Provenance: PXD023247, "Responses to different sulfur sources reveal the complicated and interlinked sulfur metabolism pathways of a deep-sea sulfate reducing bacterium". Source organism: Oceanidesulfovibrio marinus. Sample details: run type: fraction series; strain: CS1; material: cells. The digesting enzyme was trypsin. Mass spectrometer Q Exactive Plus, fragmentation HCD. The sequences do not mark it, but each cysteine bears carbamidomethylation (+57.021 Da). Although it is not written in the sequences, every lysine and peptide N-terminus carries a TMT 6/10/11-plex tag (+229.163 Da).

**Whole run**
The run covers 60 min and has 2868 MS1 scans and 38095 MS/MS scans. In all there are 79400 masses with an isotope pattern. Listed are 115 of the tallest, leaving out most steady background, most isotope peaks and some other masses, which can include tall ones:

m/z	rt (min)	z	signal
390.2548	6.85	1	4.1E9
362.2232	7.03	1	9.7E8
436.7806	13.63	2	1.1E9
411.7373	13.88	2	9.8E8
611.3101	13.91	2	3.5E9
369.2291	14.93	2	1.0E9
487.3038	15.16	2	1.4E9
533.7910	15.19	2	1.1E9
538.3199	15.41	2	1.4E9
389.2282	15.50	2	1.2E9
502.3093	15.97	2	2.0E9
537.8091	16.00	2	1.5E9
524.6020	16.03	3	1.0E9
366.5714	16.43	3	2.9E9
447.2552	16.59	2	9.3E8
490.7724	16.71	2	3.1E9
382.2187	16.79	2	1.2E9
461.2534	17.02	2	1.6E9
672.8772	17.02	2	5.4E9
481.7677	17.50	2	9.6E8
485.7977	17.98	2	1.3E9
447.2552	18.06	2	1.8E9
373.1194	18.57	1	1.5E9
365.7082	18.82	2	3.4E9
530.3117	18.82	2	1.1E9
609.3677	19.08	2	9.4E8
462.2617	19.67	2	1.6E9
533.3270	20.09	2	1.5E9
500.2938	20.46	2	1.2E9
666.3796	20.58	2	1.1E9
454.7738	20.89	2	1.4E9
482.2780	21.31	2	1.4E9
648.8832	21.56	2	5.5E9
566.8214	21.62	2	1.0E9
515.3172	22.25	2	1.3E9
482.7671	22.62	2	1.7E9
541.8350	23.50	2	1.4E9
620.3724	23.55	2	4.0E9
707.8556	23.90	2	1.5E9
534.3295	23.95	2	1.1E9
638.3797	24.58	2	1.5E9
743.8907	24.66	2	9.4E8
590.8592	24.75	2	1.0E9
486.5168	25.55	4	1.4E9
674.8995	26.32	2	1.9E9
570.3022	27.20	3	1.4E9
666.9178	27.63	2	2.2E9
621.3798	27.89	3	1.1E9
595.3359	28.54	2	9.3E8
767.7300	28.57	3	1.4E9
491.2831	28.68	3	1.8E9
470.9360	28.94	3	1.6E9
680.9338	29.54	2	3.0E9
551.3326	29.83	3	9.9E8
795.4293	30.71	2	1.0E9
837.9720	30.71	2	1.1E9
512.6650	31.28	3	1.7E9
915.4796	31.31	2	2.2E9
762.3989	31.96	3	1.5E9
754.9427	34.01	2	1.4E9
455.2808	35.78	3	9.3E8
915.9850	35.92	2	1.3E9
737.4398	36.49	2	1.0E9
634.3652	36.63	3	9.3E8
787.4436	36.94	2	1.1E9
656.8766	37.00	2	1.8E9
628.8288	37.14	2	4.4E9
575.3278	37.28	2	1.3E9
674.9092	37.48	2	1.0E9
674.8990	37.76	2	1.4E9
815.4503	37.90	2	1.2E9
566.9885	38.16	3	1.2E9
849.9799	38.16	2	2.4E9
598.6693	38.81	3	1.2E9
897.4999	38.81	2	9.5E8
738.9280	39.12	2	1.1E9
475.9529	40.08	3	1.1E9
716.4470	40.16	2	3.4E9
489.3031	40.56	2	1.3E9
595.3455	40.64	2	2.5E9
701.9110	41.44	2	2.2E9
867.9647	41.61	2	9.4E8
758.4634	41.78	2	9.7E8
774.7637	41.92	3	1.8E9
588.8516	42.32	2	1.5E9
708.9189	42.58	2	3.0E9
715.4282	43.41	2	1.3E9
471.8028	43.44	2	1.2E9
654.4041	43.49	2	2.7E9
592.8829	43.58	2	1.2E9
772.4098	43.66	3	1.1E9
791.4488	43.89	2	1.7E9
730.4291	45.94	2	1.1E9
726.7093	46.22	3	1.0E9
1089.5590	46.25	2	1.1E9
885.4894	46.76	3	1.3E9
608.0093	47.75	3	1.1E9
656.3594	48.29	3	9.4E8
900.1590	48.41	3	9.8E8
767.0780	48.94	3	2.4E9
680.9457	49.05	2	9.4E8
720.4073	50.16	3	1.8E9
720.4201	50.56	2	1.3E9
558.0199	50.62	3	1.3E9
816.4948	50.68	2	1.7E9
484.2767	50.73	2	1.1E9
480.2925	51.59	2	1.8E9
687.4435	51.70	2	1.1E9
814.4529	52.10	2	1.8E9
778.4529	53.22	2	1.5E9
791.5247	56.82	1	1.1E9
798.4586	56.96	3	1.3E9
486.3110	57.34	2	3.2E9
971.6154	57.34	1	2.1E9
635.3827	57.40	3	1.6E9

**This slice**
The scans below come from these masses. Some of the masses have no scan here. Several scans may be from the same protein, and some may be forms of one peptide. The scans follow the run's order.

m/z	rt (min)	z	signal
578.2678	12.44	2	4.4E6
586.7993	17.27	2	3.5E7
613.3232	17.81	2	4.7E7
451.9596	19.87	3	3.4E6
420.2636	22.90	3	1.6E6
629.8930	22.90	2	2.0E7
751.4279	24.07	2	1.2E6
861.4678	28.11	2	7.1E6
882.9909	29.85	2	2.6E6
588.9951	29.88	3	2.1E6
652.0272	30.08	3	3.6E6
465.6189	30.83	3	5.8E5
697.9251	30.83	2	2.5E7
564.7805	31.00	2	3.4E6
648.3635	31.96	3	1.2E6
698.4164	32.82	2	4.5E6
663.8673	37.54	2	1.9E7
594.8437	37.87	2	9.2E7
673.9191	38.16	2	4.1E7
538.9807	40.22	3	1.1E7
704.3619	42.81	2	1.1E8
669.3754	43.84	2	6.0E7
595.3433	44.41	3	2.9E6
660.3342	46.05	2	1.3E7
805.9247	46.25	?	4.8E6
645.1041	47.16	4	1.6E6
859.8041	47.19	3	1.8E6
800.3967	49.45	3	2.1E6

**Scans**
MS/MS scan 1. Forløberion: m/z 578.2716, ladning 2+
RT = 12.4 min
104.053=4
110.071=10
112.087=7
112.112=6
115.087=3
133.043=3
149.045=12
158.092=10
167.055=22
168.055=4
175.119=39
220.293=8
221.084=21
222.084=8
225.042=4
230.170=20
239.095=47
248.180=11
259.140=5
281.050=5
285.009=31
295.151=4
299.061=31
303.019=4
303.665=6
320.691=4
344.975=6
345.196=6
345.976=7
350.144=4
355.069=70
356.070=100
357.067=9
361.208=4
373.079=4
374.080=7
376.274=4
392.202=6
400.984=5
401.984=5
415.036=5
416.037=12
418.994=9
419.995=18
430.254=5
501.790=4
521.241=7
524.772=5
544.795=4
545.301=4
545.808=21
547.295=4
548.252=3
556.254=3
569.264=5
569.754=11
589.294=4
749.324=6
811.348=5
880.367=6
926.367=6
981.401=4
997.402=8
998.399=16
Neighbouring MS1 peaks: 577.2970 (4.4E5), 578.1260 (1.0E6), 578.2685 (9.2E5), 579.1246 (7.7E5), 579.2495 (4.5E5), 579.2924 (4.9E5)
Interpreted peaks: 175.119: y1 +R; 361.208: b1 +M; 589.294: b3 +NN; 749.324: b4 +C; 880.367: b5 +M; 981.401: b6 +T; 158.092: y1-17; 259.140: y2-17; 569.264: p-18^2+; 569.754: p-17^2+; 104.053: M immonium; 112.087: R-17 immonium; 133.043: C(cam) immonium; 230.170: whole tag
Best match: MNNCMTR
Confidence: strong
Other contenders: none found
Source protein: Sulfotransferase family protein (E8L03_10145, A0ABX6NGU7)

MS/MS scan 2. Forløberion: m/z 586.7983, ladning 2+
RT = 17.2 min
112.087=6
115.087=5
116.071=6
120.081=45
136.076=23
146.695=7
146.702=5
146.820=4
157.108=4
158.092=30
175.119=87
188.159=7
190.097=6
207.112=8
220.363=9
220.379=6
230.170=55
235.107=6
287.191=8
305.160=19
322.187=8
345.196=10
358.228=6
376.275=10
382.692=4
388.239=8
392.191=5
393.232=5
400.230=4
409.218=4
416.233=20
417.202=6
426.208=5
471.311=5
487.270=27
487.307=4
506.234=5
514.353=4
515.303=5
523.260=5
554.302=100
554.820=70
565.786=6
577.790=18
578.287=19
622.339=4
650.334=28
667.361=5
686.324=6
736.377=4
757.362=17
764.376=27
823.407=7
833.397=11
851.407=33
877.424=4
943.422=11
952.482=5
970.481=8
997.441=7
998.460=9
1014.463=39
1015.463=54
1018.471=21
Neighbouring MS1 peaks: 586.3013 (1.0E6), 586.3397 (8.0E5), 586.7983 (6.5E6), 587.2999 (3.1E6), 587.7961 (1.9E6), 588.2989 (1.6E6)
Interpreted peaks: 175.119: y1 +R; 322.187: y2 +F; 409.218: y3 +S; 523.260: y4 +N; 686.324: y5 +Y; 757.362: y6 +A; 287.191: b1 +G; 416.233: b2 +E; 487.270: b3 +A; 650.334: b4 +Y; 764.376: b5 +N; 851.407: b6 +S; 157.108: y1-18; 158.092: y1-17; 305.160: y2-17; 392.191: y3-17; 506.234: y4-17; 833.397: b6-18; 388.239: a2; 622.339: a4; 736.377: a5; 823.407: a6; 577.790: p-18^2+; 578.287: p-17^2+; 207.112: int. AY-28; 235.107: int. AY; 112.087: R-17 immonium; 120.081: F immonium; 136.076: Y immonium; 230.170: whole tag
Best match: GEAYNSFR
Confidence: very strong
Other contenders: none found
Source protein: PEGA domain-containing protein (E8L03_03875, A0ABX6NKT9)

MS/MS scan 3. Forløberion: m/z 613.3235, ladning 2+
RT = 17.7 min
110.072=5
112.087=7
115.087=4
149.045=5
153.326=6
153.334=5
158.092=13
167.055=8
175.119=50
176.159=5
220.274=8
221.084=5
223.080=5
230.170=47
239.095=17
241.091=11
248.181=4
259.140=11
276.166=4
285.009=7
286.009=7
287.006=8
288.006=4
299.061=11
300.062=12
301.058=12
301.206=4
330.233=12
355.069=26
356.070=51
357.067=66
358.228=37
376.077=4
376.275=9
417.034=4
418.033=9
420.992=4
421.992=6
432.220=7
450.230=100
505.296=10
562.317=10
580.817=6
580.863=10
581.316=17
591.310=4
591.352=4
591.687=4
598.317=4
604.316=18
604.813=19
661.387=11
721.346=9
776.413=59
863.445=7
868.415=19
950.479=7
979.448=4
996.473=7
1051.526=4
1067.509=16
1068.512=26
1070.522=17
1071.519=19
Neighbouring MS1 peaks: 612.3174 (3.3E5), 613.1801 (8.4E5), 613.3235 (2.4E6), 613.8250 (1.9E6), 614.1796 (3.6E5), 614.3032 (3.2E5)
Interpreted peaks: 175.119: y1 +R; 276.166: y2 +T; 450.230: y4 +SS; 721.346: y7 +GVD; 868.415: y8 +F; 358.228: b1 +Q; 505.296: b2 +F; 562.317: b3 +G; 661.387: b4 +V; 776.413: b5 +D; 863.445: b6 +S; 950.479: b7 +S; 1051.526: b8 +T; 158.092: y1-17; 259.140: y2-17; 432.220: y4-18; 330.233: a1; 604.316: p-18^2+; 604.813: p-17^2+; 112.087: R-17 immonium; 230.170: whole tag
Best match: QFGVDSSTR
Confidence: very strong
Other contenders: none found
Source protein: Serine/threonine protein kinase (E8L03_11375, A0ABX6NFZ8)

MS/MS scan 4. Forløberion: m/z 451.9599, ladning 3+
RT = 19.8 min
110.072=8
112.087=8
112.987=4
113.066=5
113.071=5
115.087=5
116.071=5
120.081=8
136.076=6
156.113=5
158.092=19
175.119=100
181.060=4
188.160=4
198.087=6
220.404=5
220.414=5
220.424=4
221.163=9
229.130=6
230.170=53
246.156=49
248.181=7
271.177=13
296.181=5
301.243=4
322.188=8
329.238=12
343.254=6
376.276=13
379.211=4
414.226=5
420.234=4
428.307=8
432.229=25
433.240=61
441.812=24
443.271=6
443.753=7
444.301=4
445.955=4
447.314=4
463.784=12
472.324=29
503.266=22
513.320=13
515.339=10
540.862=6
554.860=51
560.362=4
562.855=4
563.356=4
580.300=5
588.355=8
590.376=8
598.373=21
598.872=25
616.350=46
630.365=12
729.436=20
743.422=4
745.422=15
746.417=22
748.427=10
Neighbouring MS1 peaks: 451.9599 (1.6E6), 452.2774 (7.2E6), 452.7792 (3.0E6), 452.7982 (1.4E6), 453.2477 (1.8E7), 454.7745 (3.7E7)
Interpreted peaks: 175.119: y1 +R; 246.156: y2 +A; 463.784: y6^2+; 513.320: y7^2+ +V; 329.238: b1 +V; 428.307: b2 +V; 441.812: b4^2+ +PK; 554.860: b6^2+ +PE; 590.376: b7^2+ +A; 158.092: y1-17; 229.130: y2-17; 301.243: a1; 445.955: p-18^3+; 112.087: R-17 immonium; 230.170: whole tag
Best match: VVPKPEAR
Confidence: strong
Other contenders: none found
Source protein: FAD-binding PCMH-type domain-containing protein (DQK91_10955, A0A6P1ZG04)

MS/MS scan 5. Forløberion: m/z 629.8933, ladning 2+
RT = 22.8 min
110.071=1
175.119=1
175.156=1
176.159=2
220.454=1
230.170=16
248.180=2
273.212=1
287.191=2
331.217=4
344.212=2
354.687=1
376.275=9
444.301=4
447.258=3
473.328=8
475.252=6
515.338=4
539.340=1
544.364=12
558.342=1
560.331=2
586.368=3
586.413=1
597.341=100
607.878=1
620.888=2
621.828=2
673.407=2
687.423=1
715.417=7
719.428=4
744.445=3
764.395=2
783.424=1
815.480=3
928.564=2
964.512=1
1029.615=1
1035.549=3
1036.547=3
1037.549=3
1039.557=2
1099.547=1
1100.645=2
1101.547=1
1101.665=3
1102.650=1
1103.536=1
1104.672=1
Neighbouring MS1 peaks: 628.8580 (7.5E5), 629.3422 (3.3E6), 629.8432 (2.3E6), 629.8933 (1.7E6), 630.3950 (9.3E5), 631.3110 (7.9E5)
Interpreted peaks: 376.275: y1 +K; 544.364: y3 +PA; 673.407: y4 +E; 744.445: y5 +A; 815.480: y6 +A; 928.564: y7 +L; 331.217: b1 +T; 444.301: b2 +L; 515.338: b3 +A; 715.417: b5 +AE; 687.423: a5; 620.888: p-18^2+; 230.170: whole tag
Best match: TLAAEPAK
Confidence: very strong
Other contenders: none found
Source protein: PEGA domain-containing protein (E8L03_03875, A0ABX6NKT9)

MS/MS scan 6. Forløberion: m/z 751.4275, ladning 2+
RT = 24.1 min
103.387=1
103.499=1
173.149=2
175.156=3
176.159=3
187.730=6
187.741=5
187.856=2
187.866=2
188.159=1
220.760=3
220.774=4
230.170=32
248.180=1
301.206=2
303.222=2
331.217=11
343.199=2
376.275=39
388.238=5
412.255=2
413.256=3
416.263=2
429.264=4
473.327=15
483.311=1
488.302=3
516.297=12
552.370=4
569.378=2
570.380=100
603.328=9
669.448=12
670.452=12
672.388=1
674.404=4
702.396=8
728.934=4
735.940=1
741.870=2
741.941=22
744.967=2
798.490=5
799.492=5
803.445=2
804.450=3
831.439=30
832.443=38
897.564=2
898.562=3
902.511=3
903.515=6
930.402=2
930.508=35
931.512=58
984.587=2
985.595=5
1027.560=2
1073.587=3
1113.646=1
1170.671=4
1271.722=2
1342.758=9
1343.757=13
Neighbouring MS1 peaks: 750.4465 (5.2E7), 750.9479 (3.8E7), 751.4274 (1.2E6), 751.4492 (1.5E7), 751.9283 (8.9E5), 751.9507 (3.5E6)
Interpreted peaks: -
Best match: unidentified
A peptide near this m/z would explain some peaks: TGQSVEVPPK [z=2] - 376.275: y1; 388.238: b2; 473.327: y2; 516.297: b3; 570.380: y3; 603.328: b4; 669.448: y4; 702.396: b5; 798.490: y5; 831.439: b6; 897.564: y6; 930.508: b7; 984.587: y7; 1027.560: b8

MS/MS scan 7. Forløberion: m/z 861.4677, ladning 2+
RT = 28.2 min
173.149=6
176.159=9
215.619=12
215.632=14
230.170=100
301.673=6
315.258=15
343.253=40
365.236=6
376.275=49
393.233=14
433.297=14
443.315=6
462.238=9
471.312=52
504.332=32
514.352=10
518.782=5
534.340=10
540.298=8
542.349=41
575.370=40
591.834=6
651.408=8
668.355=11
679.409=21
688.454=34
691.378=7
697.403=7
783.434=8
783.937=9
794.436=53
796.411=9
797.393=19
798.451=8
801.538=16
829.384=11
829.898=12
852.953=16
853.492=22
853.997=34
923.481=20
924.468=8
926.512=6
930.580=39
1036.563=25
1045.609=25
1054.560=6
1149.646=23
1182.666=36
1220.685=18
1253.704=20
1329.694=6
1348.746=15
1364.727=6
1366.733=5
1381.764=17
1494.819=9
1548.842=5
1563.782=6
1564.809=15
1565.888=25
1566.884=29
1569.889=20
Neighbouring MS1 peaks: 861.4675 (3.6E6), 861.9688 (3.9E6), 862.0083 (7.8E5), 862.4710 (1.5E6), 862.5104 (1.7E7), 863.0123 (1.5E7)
Interpreted peaks: -
Best match: not identified

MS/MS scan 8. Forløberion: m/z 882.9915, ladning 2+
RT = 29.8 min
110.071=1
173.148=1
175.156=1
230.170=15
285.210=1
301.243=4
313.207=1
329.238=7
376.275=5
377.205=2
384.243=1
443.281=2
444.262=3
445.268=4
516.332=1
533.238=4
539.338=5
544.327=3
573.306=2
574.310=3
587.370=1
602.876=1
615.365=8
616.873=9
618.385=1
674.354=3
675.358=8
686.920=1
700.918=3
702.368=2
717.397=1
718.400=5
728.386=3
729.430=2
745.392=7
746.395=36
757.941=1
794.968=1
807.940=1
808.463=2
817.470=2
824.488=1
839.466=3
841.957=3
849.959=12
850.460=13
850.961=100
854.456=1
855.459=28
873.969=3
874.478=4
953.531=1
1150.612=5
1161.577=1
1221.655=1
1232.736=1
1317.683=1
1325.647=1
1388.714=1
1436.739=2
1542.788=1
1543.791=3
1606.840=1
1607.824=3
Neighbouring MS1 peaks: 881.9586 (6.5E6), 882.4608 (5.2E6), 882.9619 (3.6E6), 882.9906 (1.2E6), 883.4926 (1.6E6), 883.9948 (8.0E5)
Interpreted peaks: 533.238: y6; 1150.612: y9 +PYK; 1221.655: y10 +A; 1436.739: y12 +NT; 329.238: b1 +V; 443.281: b2 +N; 544.327: b3 +T; 615.365: b4 +A; 1232.736: b7 +PYK; 616.873: b7^2+; 700.918: b9^2+ +PA; 729.430: b10^2+ +G; 757.941: b11^2+ +G; 808.463: b12^2+ +T; 301.243: a1; 516.332: a3; 587.370: a4; 874.478: p-17^2+; 230.170: whole tag
Best match: VNTAPYKPAGGTM
Confidence: very strong
Other contenders: none found
Source protein: PEGA domain-containing protein (E8L03_03875, A0ABX6NKT9)

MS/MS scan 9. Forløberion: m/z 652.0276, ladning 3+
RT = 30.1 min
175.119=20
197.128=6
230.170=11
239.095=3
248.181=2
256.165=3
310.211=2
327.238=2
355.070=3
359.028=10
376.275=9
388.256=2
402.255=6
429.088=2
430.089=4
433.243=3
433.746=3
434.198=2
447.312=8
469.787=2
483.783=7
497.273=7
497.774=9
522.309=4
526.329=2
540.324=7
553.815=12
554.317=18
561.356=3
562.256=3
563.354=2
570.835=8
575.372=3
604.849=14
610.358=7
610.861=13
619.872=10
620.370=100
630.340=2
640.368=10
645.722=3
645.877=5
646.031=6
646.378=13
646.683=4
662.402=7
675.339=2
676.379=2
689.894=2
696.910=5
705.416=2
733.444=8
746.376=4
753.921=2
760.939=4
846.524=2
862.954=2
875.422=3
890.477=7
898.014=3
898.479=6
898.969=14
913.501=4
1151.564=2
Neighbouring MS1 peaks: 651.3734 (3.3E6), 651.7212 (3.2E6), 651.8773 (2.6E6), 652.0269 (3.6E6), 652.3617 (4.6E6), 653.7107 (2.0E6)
Interpreted peaks: 175.119: y1 +R; 434.198: y4 +SGD; 562.256: y5 +Q; 675.339: y6 +L; 746.376: y7 +A; 875.422: y8 +E; 1151.564: y10 +YL; 402.255: b3^2+ +SKE; 483.783: b4^2+ +Y; 540.324: b5^2+ +L; 604.849: b6^2+ +E; 640.368: b7^2+ +A; 696.910: b8^2+ +L; 760.939: b9^2+ +Q; 890.477: b12^2+ +SGD; 230.170: whole tag
Best match: SKEYLEALQSGDR
Confidence: very strong
Other contenders: none found
Source protein: PaaI family thioesterase (E8L03_13735, A0ABX6NH14)

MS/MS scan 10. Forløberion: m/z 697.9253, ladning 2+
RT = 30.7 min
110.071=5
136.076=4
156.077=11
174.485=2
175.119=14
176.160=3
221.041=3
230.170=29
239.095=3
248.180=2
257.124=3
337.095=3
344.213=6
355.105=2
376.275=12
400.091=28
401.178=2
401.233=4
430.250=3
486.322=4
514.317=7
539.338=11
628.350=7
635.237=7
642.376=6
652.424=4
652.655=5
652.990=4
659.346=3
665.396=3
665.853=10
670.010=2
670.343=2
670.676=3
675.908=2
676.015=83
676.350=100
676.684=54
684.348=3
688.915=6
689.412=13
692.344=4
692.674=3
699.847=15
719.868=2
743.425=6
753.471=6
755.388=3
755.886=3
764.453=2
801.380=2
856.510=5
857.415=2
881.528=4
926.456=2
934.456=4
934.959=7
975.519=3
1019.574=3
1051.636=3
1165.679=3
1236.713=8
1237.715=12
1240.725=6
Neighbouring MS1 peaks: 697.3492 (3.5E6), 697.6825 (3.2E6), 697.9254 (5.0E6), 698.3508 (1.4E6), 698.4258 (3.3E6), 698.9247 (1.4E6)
Interpreted peaks: 376.275: y1 +K; 539.338: y2 +Y; 652.424: y3 +I; 753.471: y4 +T; 881.528: y5 +Q; 1051.636: y7 +GL; 344.213: b1 +N; 401.233: b2 +G; 514.317: b3 +L; 642.376: b4 +Q; 743.425: b5 +T; 856.510: b6 +I; 1019.574: b7 +Y; 486.322: a3; 688.915: p-18^2+; 689.412: p-17^2+; 136.076: Y immonium; 230.170: whole tag
Best match: NGLQTIYK
Confidence: very strong
Other contenders: none found
Source protein: Protein phosphatase CheZ (DQK91_07090, A0A6P1ZK76)

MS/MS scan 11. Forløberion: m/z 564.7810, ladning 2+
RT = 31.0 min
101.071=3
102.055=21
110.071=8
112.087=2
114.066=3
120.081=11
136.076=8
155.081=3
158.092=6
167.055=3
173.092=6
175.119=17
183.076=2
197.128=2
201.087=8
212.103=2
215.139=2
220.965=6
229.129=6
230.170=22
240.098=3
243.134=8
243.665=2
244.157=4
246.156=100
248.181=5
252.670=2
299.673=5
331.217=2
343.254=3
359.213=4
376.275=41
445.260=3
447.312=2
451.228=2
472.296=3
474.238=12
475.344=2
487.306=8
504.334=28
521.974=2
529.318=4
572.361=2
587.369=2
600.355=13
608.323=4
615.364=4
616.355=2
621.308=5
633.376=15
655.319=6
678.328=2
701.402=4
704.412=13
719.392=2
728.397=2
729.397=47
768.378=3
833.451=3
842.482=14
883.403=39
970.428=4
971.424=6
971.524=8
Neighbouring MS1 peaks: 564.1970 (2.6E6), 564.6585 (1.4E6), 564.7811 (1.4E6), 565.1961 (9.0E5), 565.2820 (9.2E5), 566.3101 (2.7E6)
Interpreted peaks: 175.119: y1 +R; 246.156: y2 +A; 655.319: y5 +FFD; 359.213: b1 +E; 474.238: b2 +D; 621.308: b3 +F; 768.378: b4 +F; 883.403: b5 +D; 158.092: y1-17; 229.129: y2-17; 331.217: a1; 102.055: E immonium; 112.087: R-17 immonium; 120.081: F immonium; 230.170: whole tag
Best match: EDFFDAR
Confidence: very strong
Other contenders: none found
Source protein: Anaerobic glycerol-3-phosphate dehydrogenase subunit B (E8L03_18760, A0ABX6NN02)

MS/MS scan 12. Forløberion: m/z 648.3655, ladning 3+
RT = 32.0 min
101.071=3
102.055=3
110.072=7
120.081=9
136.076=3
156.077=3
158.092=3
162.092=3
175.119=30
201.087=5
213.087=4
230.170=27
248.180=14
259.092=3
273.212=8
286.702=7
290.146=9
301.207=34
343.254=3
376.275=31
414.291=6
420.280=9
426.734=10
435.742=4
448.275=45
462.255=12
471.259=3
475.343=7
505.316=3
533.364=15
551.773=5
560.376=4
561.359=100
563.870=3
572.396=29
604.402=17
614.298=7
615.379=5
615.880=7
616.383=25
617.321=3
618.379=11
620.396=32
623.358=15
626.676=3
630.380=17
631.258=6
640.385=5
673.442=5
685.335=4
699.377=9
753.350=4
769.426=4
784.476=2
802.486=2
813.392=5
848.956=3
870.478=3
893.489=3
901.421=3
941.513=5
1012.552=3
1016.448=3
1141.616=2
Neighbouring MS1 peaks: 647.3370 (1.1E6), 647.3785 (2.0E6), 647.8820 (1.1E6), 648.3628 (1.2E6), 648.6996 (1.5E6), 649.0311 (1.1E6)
Interpreted peaks: 376.275: y1 +K; 475.343: y2 +V; 572.396: y3 +P; 286.702: y3^2+; 673.442: y4 +T; 802.486: y5 +Q[Deamidated]; 343.254: b1 +L; 414.291: b2 +A; 640.385: b4 +PE; 769.426: b5 +E; 870.478: b6 +T; 941.513: b7 +A; 1012.552: b8 +A; 784.476: y5-18; 102.055: E immonium; 230.170: whole tag
Best match: LAPEETAAEQ[Deamidated]TPVK
Confidence: strong
Other contenders: none found
Source protein: PEGA domain-containing protein (E8L03_03875, A0ABX6NKT9)

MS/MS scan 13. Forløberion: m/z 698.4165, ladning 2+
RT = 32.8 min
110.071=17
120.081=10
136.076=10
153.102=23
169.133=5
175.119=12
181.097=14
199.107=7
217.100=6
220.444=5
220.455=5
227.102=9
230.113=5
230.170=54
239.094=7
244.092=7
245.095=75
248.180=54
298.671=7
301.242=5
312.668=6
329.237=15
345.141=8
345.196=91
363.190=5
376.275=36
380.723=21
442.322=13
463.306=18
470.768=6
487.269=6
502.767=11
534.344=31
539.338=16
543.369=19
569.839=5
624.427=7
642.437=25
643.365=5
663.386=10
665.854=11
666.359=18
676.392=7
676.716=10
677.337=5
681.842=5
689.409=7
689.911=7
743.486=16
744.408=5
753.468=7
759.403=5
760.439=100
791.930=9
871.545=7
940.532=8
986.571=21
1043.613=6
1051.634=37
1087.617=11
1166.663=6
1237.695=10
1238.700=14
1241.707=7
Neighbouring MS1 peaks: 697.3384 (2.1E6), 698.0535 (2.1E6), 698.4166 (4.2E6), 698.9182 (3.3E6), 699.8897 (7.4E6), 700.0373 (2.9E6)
Compared with scan 10, the neutral mass is about 0.98 Da heavier. Shared peaks include that scan's y1, y2, y4 and y7. Moved by the same mass: that scan's b1 to 345.196, b4 to 643.365, b5 to 744.408.
Interpreted peaks: 376.275: y1 +K; 539.338: y2 +Y; 753.468: y4 +TI; 1051.634: y7 +GLQ; 345.196: b1 +N[Deamidated]; 643.365: b4 +GLQ; 744.408: b5 +T; 689.409: p-18^2+; 136.076: Y immonium; 230.170: whole tag; 689.911: p-18^2+ isotope
Best match: N[Deamidated]GLQTIYK
Confidence: very strong
Other contenders: none found
Source protein: Protein phosphatase CheZ (DQK91_07090, A0A6P1ZK76)

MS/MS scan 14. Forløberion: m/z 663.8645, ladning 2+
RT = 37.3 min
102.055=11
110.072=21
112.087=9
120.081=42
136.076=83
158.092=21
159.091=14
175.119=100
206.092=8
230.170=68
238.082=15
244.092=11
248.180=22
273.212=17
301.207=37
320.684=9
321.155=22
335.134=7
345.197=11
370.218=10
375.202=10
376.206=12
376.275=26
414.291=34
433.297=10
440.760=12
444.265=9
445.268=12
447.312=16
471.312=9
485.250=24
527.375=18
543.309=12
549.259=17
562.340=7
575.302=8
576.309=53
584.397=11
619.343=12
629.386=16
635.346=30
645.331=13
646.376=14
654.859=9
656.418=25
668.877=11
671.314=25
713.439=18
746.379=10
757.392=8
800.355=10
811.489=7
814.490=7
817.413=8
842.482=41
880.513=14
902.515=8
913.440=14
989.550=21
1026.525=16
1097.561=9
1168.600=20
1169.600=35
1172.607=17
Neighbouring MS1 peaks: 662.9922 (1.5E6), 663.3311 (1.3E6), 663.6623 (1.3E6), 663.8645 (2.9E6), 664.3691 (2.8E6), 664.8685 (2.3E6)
Interpreted peaks: 175.119: y1 +R; 485.250: y3 +FY; 671.314: y5 +GE; 800.355: y6 +E; 913.440: y7 +I; 1026.525: y8 +L; 301.207: b1 +A; 414.291: b2 +L; 527.375: b3 +I; 656.418: b4 +E; 713.439: b5 +G; 842.482: b6 +E; 989.550: b7 +F; 158.092: y1-17; 321.155: y2-17; 273.212: a1; 814.490: a6; 654.859: p-18^2+; 102.055: E immonium; 112.087: R-17 immonium; 120.081: F immonium; 136.076: Y immonium; 230.170: whole tag
Best match: ALIEGEFYR
Confidence: very strong
Other contenders: none found
Source protein: Protein phosphatase CheZ (DQK91_07090, A0A6P1ZK76)

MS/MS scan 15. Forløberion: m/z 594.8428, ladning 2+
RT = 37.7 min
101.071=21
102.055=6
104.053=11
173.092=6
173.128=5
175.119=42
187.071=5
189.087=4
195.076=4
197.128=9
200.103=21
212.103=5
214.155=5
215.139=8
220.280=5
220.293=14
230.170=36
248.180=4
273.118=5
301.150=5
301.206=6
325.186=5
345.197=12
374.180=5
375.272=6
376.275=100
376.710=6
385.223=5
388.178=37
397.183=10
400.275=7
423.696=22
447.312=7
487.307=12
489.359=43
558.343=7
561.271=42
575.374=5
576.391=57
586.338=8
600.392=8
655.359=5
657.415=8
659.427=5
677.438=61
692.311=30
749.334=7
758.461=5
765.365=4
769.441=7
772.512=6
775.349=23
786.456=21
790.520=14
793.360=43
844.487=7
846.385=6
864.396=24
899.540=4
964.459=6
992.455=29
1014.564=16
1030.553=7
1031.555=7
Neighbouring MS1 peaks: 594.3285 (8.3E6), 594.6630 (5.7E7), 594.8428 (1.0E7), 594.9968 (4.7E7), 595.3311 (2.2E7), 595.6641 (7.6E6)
Interpreted peaks: 175.119: y1 +R; 844.487: y7; 345.197: b1 +D; 586.338: b3 +LQ; 786.456: b5 +SI; 899.540: b6 +L; 1014.564: b7 +D; 273.118: y2-17; 385.223: y3-18; 655.359: b4-18; 558.343: a3; 758.461: a5; 101.071: Q immonium; 230.170: whole tag
Best match: DLQSILDR
Confidence: moderate
Other contenders: none found
Source protein: Serine/threonine protein kinase (E8L03_11375, A0ABX6NFZ8), if the peptide is right
Probably co-isolated: DTDMTAQLTSIK [z=3] - 376.275: y1; 489.359: y2; 561.271: b3; 576.391: y3; 677.438: y4; 692.311: b4; 790.520: y5; 793.360: b5; 864.396: b6; 992.455: b7

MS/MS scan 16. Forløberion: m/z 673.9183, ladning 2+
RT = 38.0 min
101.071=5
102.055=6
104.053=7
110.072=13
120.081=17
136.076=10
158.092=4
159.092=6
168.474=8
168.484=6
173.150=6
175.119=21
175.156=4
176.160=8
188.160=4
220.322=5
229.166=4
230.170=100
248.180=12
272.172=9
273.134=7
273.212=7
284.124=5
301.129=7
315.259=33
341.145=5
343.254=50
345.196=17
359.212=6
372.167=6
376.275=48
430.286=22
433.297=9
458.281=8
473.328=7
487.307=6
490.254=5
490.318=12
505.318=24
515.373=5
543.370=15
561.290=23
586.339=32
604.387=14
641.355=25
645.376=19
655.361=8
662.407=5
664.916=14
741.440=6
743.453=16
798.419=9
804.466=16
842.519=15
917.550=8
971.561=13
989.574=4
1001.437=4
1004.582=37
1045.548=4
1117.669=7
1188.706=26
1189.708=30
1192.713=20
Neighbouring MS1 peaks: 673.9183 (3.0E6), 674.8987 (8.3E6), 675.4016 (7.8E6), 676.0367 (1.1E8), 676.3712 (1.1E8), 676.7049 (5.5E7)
Interpreted peaks: 376.275: y1 +K; 505.318: y2 +E; 604.387: y3 +V; 804.466: y5 +EA; 917.550: y6 +L; 1004.582: y7 +S; 343.254: b1 +I; 430.286: b2 +S; 543.370: b3 +L; 743.453: b5 +EA; 842.519: b6 +V; 971.561: b7 +E; 487.307: y2-18; 315.259: a1; 515.373: a3; 664.916: p-18^2+; 102.055: E immonium; 230.170: whole tag
Best match: ISLEAVEK
Confidence: very strong
Other contenders: none found
Source protein: FAD-binding PCMH-type domain-containing protein (DQK91_10955, A0A6P1ZG04)

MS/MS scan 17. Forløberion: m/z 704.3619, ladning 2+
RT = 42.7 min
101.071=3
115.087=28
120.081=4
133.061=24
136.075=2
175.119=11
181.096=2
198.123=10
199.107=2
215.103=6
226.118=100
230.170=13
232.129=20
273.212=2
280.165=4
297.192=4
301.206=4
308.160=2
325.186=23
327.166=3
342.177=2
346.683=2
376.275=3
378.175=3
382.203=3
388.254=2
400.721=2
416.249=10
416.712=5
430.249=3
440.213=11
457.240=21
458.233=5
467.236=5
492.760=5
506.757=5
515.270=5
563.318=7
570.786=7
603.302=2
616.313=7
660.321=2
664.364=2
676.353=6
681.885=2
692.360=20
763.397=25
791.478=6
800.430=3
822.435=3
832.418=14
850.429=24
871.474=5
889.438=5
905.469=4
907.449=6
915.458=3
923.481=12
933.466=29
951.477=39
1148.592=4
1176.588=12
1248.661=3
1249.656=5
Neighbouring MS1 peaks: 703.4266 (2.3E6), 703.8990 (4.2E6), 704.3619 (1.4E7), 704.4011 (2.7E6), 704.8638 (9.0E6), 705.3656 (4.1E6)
Interpreted peaks: 133.061: y1 +N; 232.129: y2 +V; 457.240: y4 +PQ; 416.249: b1 +W; 563.318: b2 +F; 692.360: b3 +E; 763.397: b4 +A; 850.429: b5 +S; 951.477: b6 +T; 1176.588: b8 +PQ; 215.103: y2-17; 342.177: y3-18; 440.213: y4-17; 832.418: b5-18; 933.466: b6-18; 388.254: a1; 664.364: a3; 822.435: a5; 923.481: a6; 1148.592: a8; 181.096: int. TP-18; 198.123: int. PQ-28; 199.107: int. TP; 226.118: int. PQ; 325.186: int. PQV; 327.166: int. TPQ; 101.071: Q immonium; 120.081: F immonium; 230.170: whole tag
Best match: WFEASTPQVN
Confidence: very strong
Other contenders: none found
Source protein: PEGA domain-containing protein (E8L03_03875, A0ABX6NKT9)

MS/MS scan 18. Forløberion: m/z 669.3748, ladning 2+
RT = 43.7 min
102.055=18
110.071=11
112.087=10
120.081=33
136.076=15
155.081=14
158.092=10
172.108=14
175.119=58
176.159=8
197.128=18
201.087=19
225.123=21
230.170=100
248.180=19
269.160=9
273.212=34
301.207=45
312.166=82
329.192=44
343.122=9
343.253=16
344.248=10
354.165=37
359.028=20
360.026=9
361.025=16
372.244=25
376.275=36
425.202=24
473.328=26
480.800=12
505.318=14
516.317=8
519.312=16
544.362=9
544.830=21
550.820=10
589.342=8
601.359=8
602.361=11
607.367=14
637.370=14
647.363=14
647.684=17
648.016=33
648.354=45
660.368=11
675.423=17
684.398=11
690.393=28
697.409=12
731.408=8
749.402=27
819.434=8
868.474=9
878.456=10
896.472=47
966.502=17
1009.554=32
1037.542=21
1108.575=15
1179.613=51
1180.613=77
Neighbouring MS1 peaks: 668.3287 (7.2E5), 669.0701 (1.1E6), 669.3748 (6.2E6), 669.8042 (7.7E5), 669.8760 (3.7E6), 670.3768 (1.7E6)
Interpreted peaks: 175.119: y1 +R; 329.192: y3 +PG; 589.342: y5 +FL; 690.393: y6 +T; 819.434: y7 +E; 966.502: y8 +F; 1037.542: y9 +A; 301.207: b1 +A; 372.244: b2 +A; 519.312: b3 +F; 648.354: b4 +E; 749.402: b5 +T; 896.472: b6 +F; 1009.554: b7 +L; 158.092: y1-17; 312.166: y3-17; 878.456: b6-18; 273.212: a1; 344.248: a2; 868.474: a6; 660.368: p-18^2+; 155.081: int. PG; 102.055: E immonium; 112.087: R-17 immonium; 120.081: F immonium; 230.170: whole tag
Best match: AAFETFLPGR
Confidence: very strong
Other contenders: none found
Source protein: Anaerobic glycerol-3-phosphate dehydrogenase subunit B (E8L03_18760, A0ABX6NN02)

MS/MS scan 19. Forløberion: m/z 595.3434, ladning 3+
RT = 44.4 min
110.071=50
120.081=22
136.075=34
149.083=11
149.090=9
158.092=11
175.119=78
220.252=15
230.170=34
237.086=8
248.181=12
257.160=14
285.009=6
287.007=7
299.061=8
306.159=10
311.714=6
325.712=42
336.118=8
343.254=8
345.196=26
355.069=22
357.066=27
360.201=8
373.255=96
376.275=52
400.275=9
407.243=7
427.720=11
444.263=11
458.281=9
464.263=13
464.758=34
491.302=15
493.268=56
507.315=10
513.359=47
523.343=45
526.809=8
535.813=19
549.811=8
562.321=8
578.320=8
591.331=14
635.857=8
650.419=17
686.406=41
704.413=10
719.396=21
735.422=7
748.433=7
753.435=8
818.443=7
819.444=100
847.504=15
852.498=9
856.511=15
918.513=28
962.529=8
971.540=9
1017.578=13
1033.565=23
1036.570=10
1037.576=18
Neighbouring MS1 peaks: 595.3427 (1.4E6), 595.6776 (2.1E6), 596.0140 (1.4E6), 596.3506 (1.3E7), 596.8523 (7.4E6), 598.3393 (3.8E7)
Interpreted peaks: 376.275: y1 +K; 523.343: y2 +F; 686.406: y3 +Y; 856.511: y5 +GL; 971.540: y6 +D; 343.254: b1 +I; 400.275: b2 +G; 513.359: b3 +I; 650.419: b4 +H; 325.712: b4^2+; 407.243: b5^2+ +Y; 464.758: b6^2+ +D; 493.268: b7^2+ +G; 549.811: b8^2+ +L; 336.118: int. YDG; 110.071: H immonium; 120.081: F immonium; 136.075: Y immonium; 230.170: whole tag
Best match: IGIHYDGLYFK
Confidence: very strong
Other contenders: none found
Source protein: Serine/threonine protein kinase (E8L03_11375, A0ABX6NFZ8)

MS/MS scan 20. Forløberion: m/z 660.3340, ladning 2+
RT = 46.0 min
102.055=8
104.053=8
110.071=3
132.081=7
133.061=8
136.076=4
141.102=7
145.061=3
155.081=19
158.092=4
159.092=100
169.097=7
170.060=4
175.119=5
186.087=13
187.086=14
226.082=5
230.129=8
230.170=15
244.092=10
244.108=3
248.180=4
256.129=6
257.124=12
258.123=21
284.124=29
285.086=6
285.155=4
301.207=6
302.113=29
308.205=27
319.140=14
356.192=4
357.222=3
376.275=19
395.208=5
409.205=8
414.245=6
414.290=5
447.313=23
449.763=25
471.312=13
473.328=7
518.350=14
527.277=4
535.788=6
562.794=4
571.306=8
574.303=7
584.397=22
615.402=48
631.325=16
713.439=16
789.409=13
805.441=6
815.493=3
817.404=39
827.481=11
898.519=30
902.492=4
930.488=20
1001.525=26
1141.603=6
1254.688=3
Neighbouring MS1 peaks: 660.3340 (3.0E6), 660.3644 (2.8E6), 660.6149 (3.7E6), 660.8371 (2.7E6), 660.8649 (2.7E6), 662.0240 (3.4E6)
Interpreted peaks: 133.061: y1 +N; 319.140: y2 +W; 301.207: b1 +A; 574.303: b4 +GSE; 631.325: b5 +G; 817.404: b6 +W; 930.488: b7 +I; 1001.525: b8 +A; 302.113: y2-17; 789.409: a6; 902.492: a7; 102.055: E immonium; 159.092: W immonium; 230.170: whole tag
Best match: AGSEGWIAWN
Confidence: very strong
Other contenders: none found
Source protein: PEGA domain-containing protein (E8L03_03875, A0ABX6NKT9)

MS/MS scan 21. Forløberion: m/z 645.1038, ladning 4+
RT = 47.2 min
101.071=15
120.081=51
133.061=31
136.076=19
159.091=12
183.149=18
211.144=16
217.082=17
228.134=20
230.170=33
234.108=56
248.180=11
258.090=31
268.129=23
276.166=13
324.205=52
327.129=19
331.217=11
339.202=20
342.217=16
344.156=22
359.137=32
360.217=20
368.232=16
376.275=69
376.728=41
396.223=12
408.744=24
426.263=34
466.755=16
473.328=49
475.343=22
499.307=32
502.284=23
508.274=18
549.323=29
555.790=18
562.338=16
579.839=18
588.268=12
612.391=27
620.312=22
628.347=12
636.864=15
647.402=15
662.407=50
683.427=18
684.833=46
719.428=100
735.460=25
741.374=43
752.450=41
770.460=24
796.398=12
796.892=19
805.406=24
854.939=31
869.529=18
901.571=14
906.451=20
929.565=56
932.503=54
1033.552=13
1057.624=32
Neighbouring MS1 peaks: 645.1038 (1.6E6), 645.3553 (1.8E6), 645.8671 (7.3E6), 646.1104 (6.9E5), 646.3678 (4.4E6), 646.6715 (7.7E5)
Interpreted peaks: 376.275: y1 +K; 647.402: y3 +DR; 324.205: y3^2+; 555.790: y7^2+; 620.312: y8^2+ +E; 684.833: y9^2+ +E; 741.374: y10^2+ +L; 805.406: y11^2+ +Q; 854.939: y12^2+ +V; 331.217: b1 +T; 499.307: b3 +PA; 612.391: b4 +I; 683.427: b5 +A; 770.460: b6 +S; 869.529: b7 +V; 796.398: y11-18^2+; 796.892: y11-17^2+; 752.450: b6-18; 101.071: Q immonium; 120.081: F immonium; 230.170: whole tag
Best match: TPAIASVVQLEEFSNN[Deamidated]DRK
Confidence: strong
Other contenders: none found
Source protein: PEGA domain-containing protein (E8L03_03875, A0ABX6NKT9)

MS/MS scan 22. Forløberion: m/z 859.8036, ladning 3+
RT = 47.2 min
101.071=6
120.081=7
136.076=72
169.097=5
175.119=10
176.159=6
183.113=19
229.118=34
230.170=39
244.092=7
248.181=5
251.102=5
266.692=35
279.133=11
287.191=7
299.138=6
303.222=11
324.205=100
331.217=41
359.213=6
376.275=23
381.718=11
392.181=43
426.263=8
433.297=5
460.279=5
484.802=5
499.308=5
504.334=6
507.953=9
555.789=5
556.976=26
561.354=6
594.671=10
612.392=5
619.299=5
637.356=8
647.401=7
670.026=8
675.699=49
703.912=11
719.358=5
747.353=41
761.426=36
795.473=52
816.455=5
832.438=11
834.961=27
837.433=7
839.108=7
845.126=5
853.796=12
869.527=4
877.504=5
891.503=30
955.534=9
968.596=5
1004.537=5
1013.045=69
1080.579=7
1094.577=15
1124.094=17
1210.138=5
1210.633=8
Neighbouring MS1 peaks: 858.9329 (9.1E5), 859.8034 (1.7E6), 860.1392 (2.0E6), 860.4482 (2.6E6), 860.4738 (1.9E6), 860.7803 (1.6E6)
Same neutral mass as scan 21, in a different charge state and at about the same time. The peaks in common include scan 21's b1, b3, b4, b7, y1, y3, y3^2+ and y7^2+.
Interpreted peaks: 376.275: y1 +K; 266.692: y2^2+ +R; 647.401: y3 +D; 324.205: y3^2+; 381.718: y4^2+ +N[Deamidated]; 555.789: y7^2+ +FSN; 1124.094: y18^2+; 331.217: b1 +T; 499.308: b3 +PA; 612.392: b4 +I; 869.527: b7 +ASV; 968.596: b8 +V; 303.222: a1; 853.796: p-18^3+; 101.071: Q immonium; 120.081: F immonium; 230.170: whole tag
Best match: TPAIASVVQLEEFSNN[Deamidated]DRK
Confidence: strong
Other contenders: TPAIASVVQLEEFSN[Deamidated]NDRK (very weak)
Source protein: PEGA domain-containing protein (E8L03_03875, A0ABX6NKT9)

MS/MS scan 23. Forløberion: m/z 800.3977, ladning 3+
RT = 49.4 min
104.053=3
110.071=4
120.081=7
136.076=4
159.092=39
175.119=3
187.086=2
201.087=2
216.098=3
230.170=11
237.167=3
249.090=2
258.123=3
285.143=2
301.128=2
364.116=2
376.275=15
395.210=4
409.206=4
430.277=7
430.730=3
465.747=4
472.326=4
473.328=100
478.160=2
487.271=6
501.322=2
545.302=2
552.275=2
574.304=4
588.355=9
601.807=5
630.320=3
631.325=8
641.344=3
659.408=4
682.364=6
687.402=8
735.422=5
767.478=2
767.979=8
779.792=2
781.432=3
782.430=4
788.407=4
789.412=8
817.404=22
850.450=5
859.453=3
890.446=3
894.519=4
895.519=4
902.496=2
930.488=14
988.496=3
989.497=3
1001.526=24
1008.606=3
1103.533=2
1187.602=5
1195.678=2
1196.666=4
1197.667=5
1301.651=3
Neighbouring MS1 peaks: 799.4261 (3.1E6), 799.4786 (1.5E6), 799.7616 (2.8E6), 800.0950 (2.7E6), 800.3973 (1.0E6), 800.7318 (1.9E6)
Against scan 20, this peptide measures about 1079.52 Da heavier. The peaks in common include that scan's b4, b5, b6, b7 and b8.
Interpreted peaks: 376.275: y1 +K; 473.328: y2 +P; 237.167: y2^2+; 588.355: y3 +D; 735.422: y4 +F; 850.450: y5 +D; 574.304: b4; 631.325: b5 +G; 817.404: b6 +W; 930.488: b7 +I; 1001.526: b8 +A; 1187.602: b9 +W; 1301.651: b10 +N; 789.412: a6; 902.496: a7; 216.098: int. NT; 249.090: int. TM[Oxidation]; 258.123: int. AW; 301.128: int. WN; 364.116: int. TM[Oxidation]D; 478.160: int. NTM[Oxidation]D; 104.053: M immonium; 120.081: F immonium; 159.092: W immonium; 230.170: whole tag
Best match: AGSEGWIAWNTM[Oxidation]DFDPK
Confidence: very strong
Other contenders: none found
Source protein: PEGA domain-containing protein (E8L03_03875, A0ABX6NKT9)

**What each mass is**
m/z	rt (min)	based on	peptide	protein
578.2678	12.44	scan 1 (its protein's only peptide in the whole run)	MNNCMTR	Sulfotransferase family protein (A0ABX6NGU7) (rests on one peptide)
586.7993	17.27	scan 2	GEAYNSFR	PEGA domain-containing protein (A0ABX6NKT9)
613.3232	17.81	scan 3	QFGVDSSTR	Serine/threonine protein kinase (A0ABX6NFZ8)
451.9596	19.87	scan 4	VVPKPEAR	FAD-binding PCMH-type domain-containing protein (A0A6P1ZG04)
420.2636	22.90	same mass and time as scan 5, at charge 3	TLAAEPAK	PEGA domain-containing protein (A0ABX6NKT9)
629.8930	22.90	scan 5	TLAAEPAK	PEGA domain-containing protein (A0ABX6NKT9)
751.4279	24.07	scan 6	unknown	-
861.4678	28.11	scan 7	unknown	-
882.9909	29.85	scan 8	VNTAPYKPAGGTM	PEGA domain-containing protein (A0ABX6NKT9)
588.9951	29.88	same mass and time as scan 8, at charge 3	VNTAPYKPAGGTM	PEGA domain-containing protein (A0ABX6NKT9)
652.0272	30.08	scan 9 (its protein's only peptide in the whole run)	SKEYLEALQSGDR	PaaI family thioesterase (A0ABX6NH14) (rests on one peptide)
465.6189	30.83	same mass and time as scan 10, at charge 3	NGLQTIYK	Protein phosphatase CheZ (A0A6P1ZK76)
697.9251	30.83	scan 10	NGLQTIYK	Protein phosphatase CheZ (A0A6P1ZK76)
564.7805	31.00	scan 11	EDFFDAR	Anaerobic glycerol-3-phosphate dehydrogenase subunit B (A0ABX6NN02)
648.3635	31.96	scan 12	LAPEETAAEQ[Deamidated]TPVK	PEGA domain-containing protein (A0ABX6NKT9)
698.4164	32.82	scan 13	N[Deamidated]GLQTIYK	Protein phosphatase CheZ (A0A6P1ZK76)
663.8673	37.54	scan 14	ALIEGEFYR	Protein phosphatase CheZ (A0A6P1ZK76)
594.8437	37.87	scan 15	DLQSILDR (uncertain)	Serine/threonine protein kinase (A0ABX6NFZ8), if the peptide is right
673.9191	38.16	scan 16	ISLEAVEK	FAD-binding PCMH-type domain-containing protein (A0A6P1ZG04)
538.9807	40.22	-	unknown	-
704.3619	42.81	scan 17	WFEASTPQVN	PEGA domain-containing protein (A0ABX6NKT9)
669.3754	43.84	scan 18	AAFETFLPGR	Anaerobic glycerol-3-phosphate dehydrogenase subunit B (A0ABX6NN02)
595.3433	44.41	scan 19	IGIHYDGLYFK	Serine/threonine protein kinase (A0ABX6NFZ8)
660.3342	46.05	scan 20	AGSEGWIAWN	PEGA domain-containing protein (A0ABX6NKT9)
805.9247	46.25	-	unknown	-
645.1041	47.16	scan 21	TPAIASVVQLEEFSNN[Deamidated]DRK	PEGA domain-containing protein (A0ABX6NKT9)
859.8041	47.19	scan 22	TPAIASVVQLEEFSNN[Deamidated]DRK (site uncertain)	PEGA domain-containing protein (A0ABX6NKT9)
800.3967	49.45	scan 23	AGSEGWIAWNTM[Oxidation]DFDPK	PEGA domain-containing protein (A0ABX6NKT9)

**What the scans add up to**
- Scans 2, 5, 8, 12, 17, 20, 21, 22 and 23: 8 peptides of PEGA domain-containing protein (E8L03_03875, A0ABX6NKT9). These scans cover residues 37-44, 126-139, 141-169, 183-199, 229-236 and 293-305 of its 327 residues.
- Scans 3 and 19: 2 peptides of Serine/threonine protein kinase (E8L03_11375, A0ABX6NFZ8). These scans cover residues 146-154 and 289-299 of its 350 residues. Scan 15 may belong here too.
- Scans 4 and 16: 2 peptides of FAD-binding PCMH-type domain-containing protein (DQK91_10955, A0A6P1ZG04). These scans cover residues 213-220 and 256-263 of its 458 residues.
- Scans 10, 13 and 14: 2 peptides of Protein phosphatase CheZ (DQK91_07090, A0A6P1ZK76). These scans cover residues 42-50 and 58-65 of its 242 residues.
- Scans 11 and 18: 2 peptides of Anaerobic glycerol-3-phosphate dehydrogenase subunit B (E8L03_18760, A0ABX6NN02). These scans cover residues 281-290 and 372-378 of its 445 residues.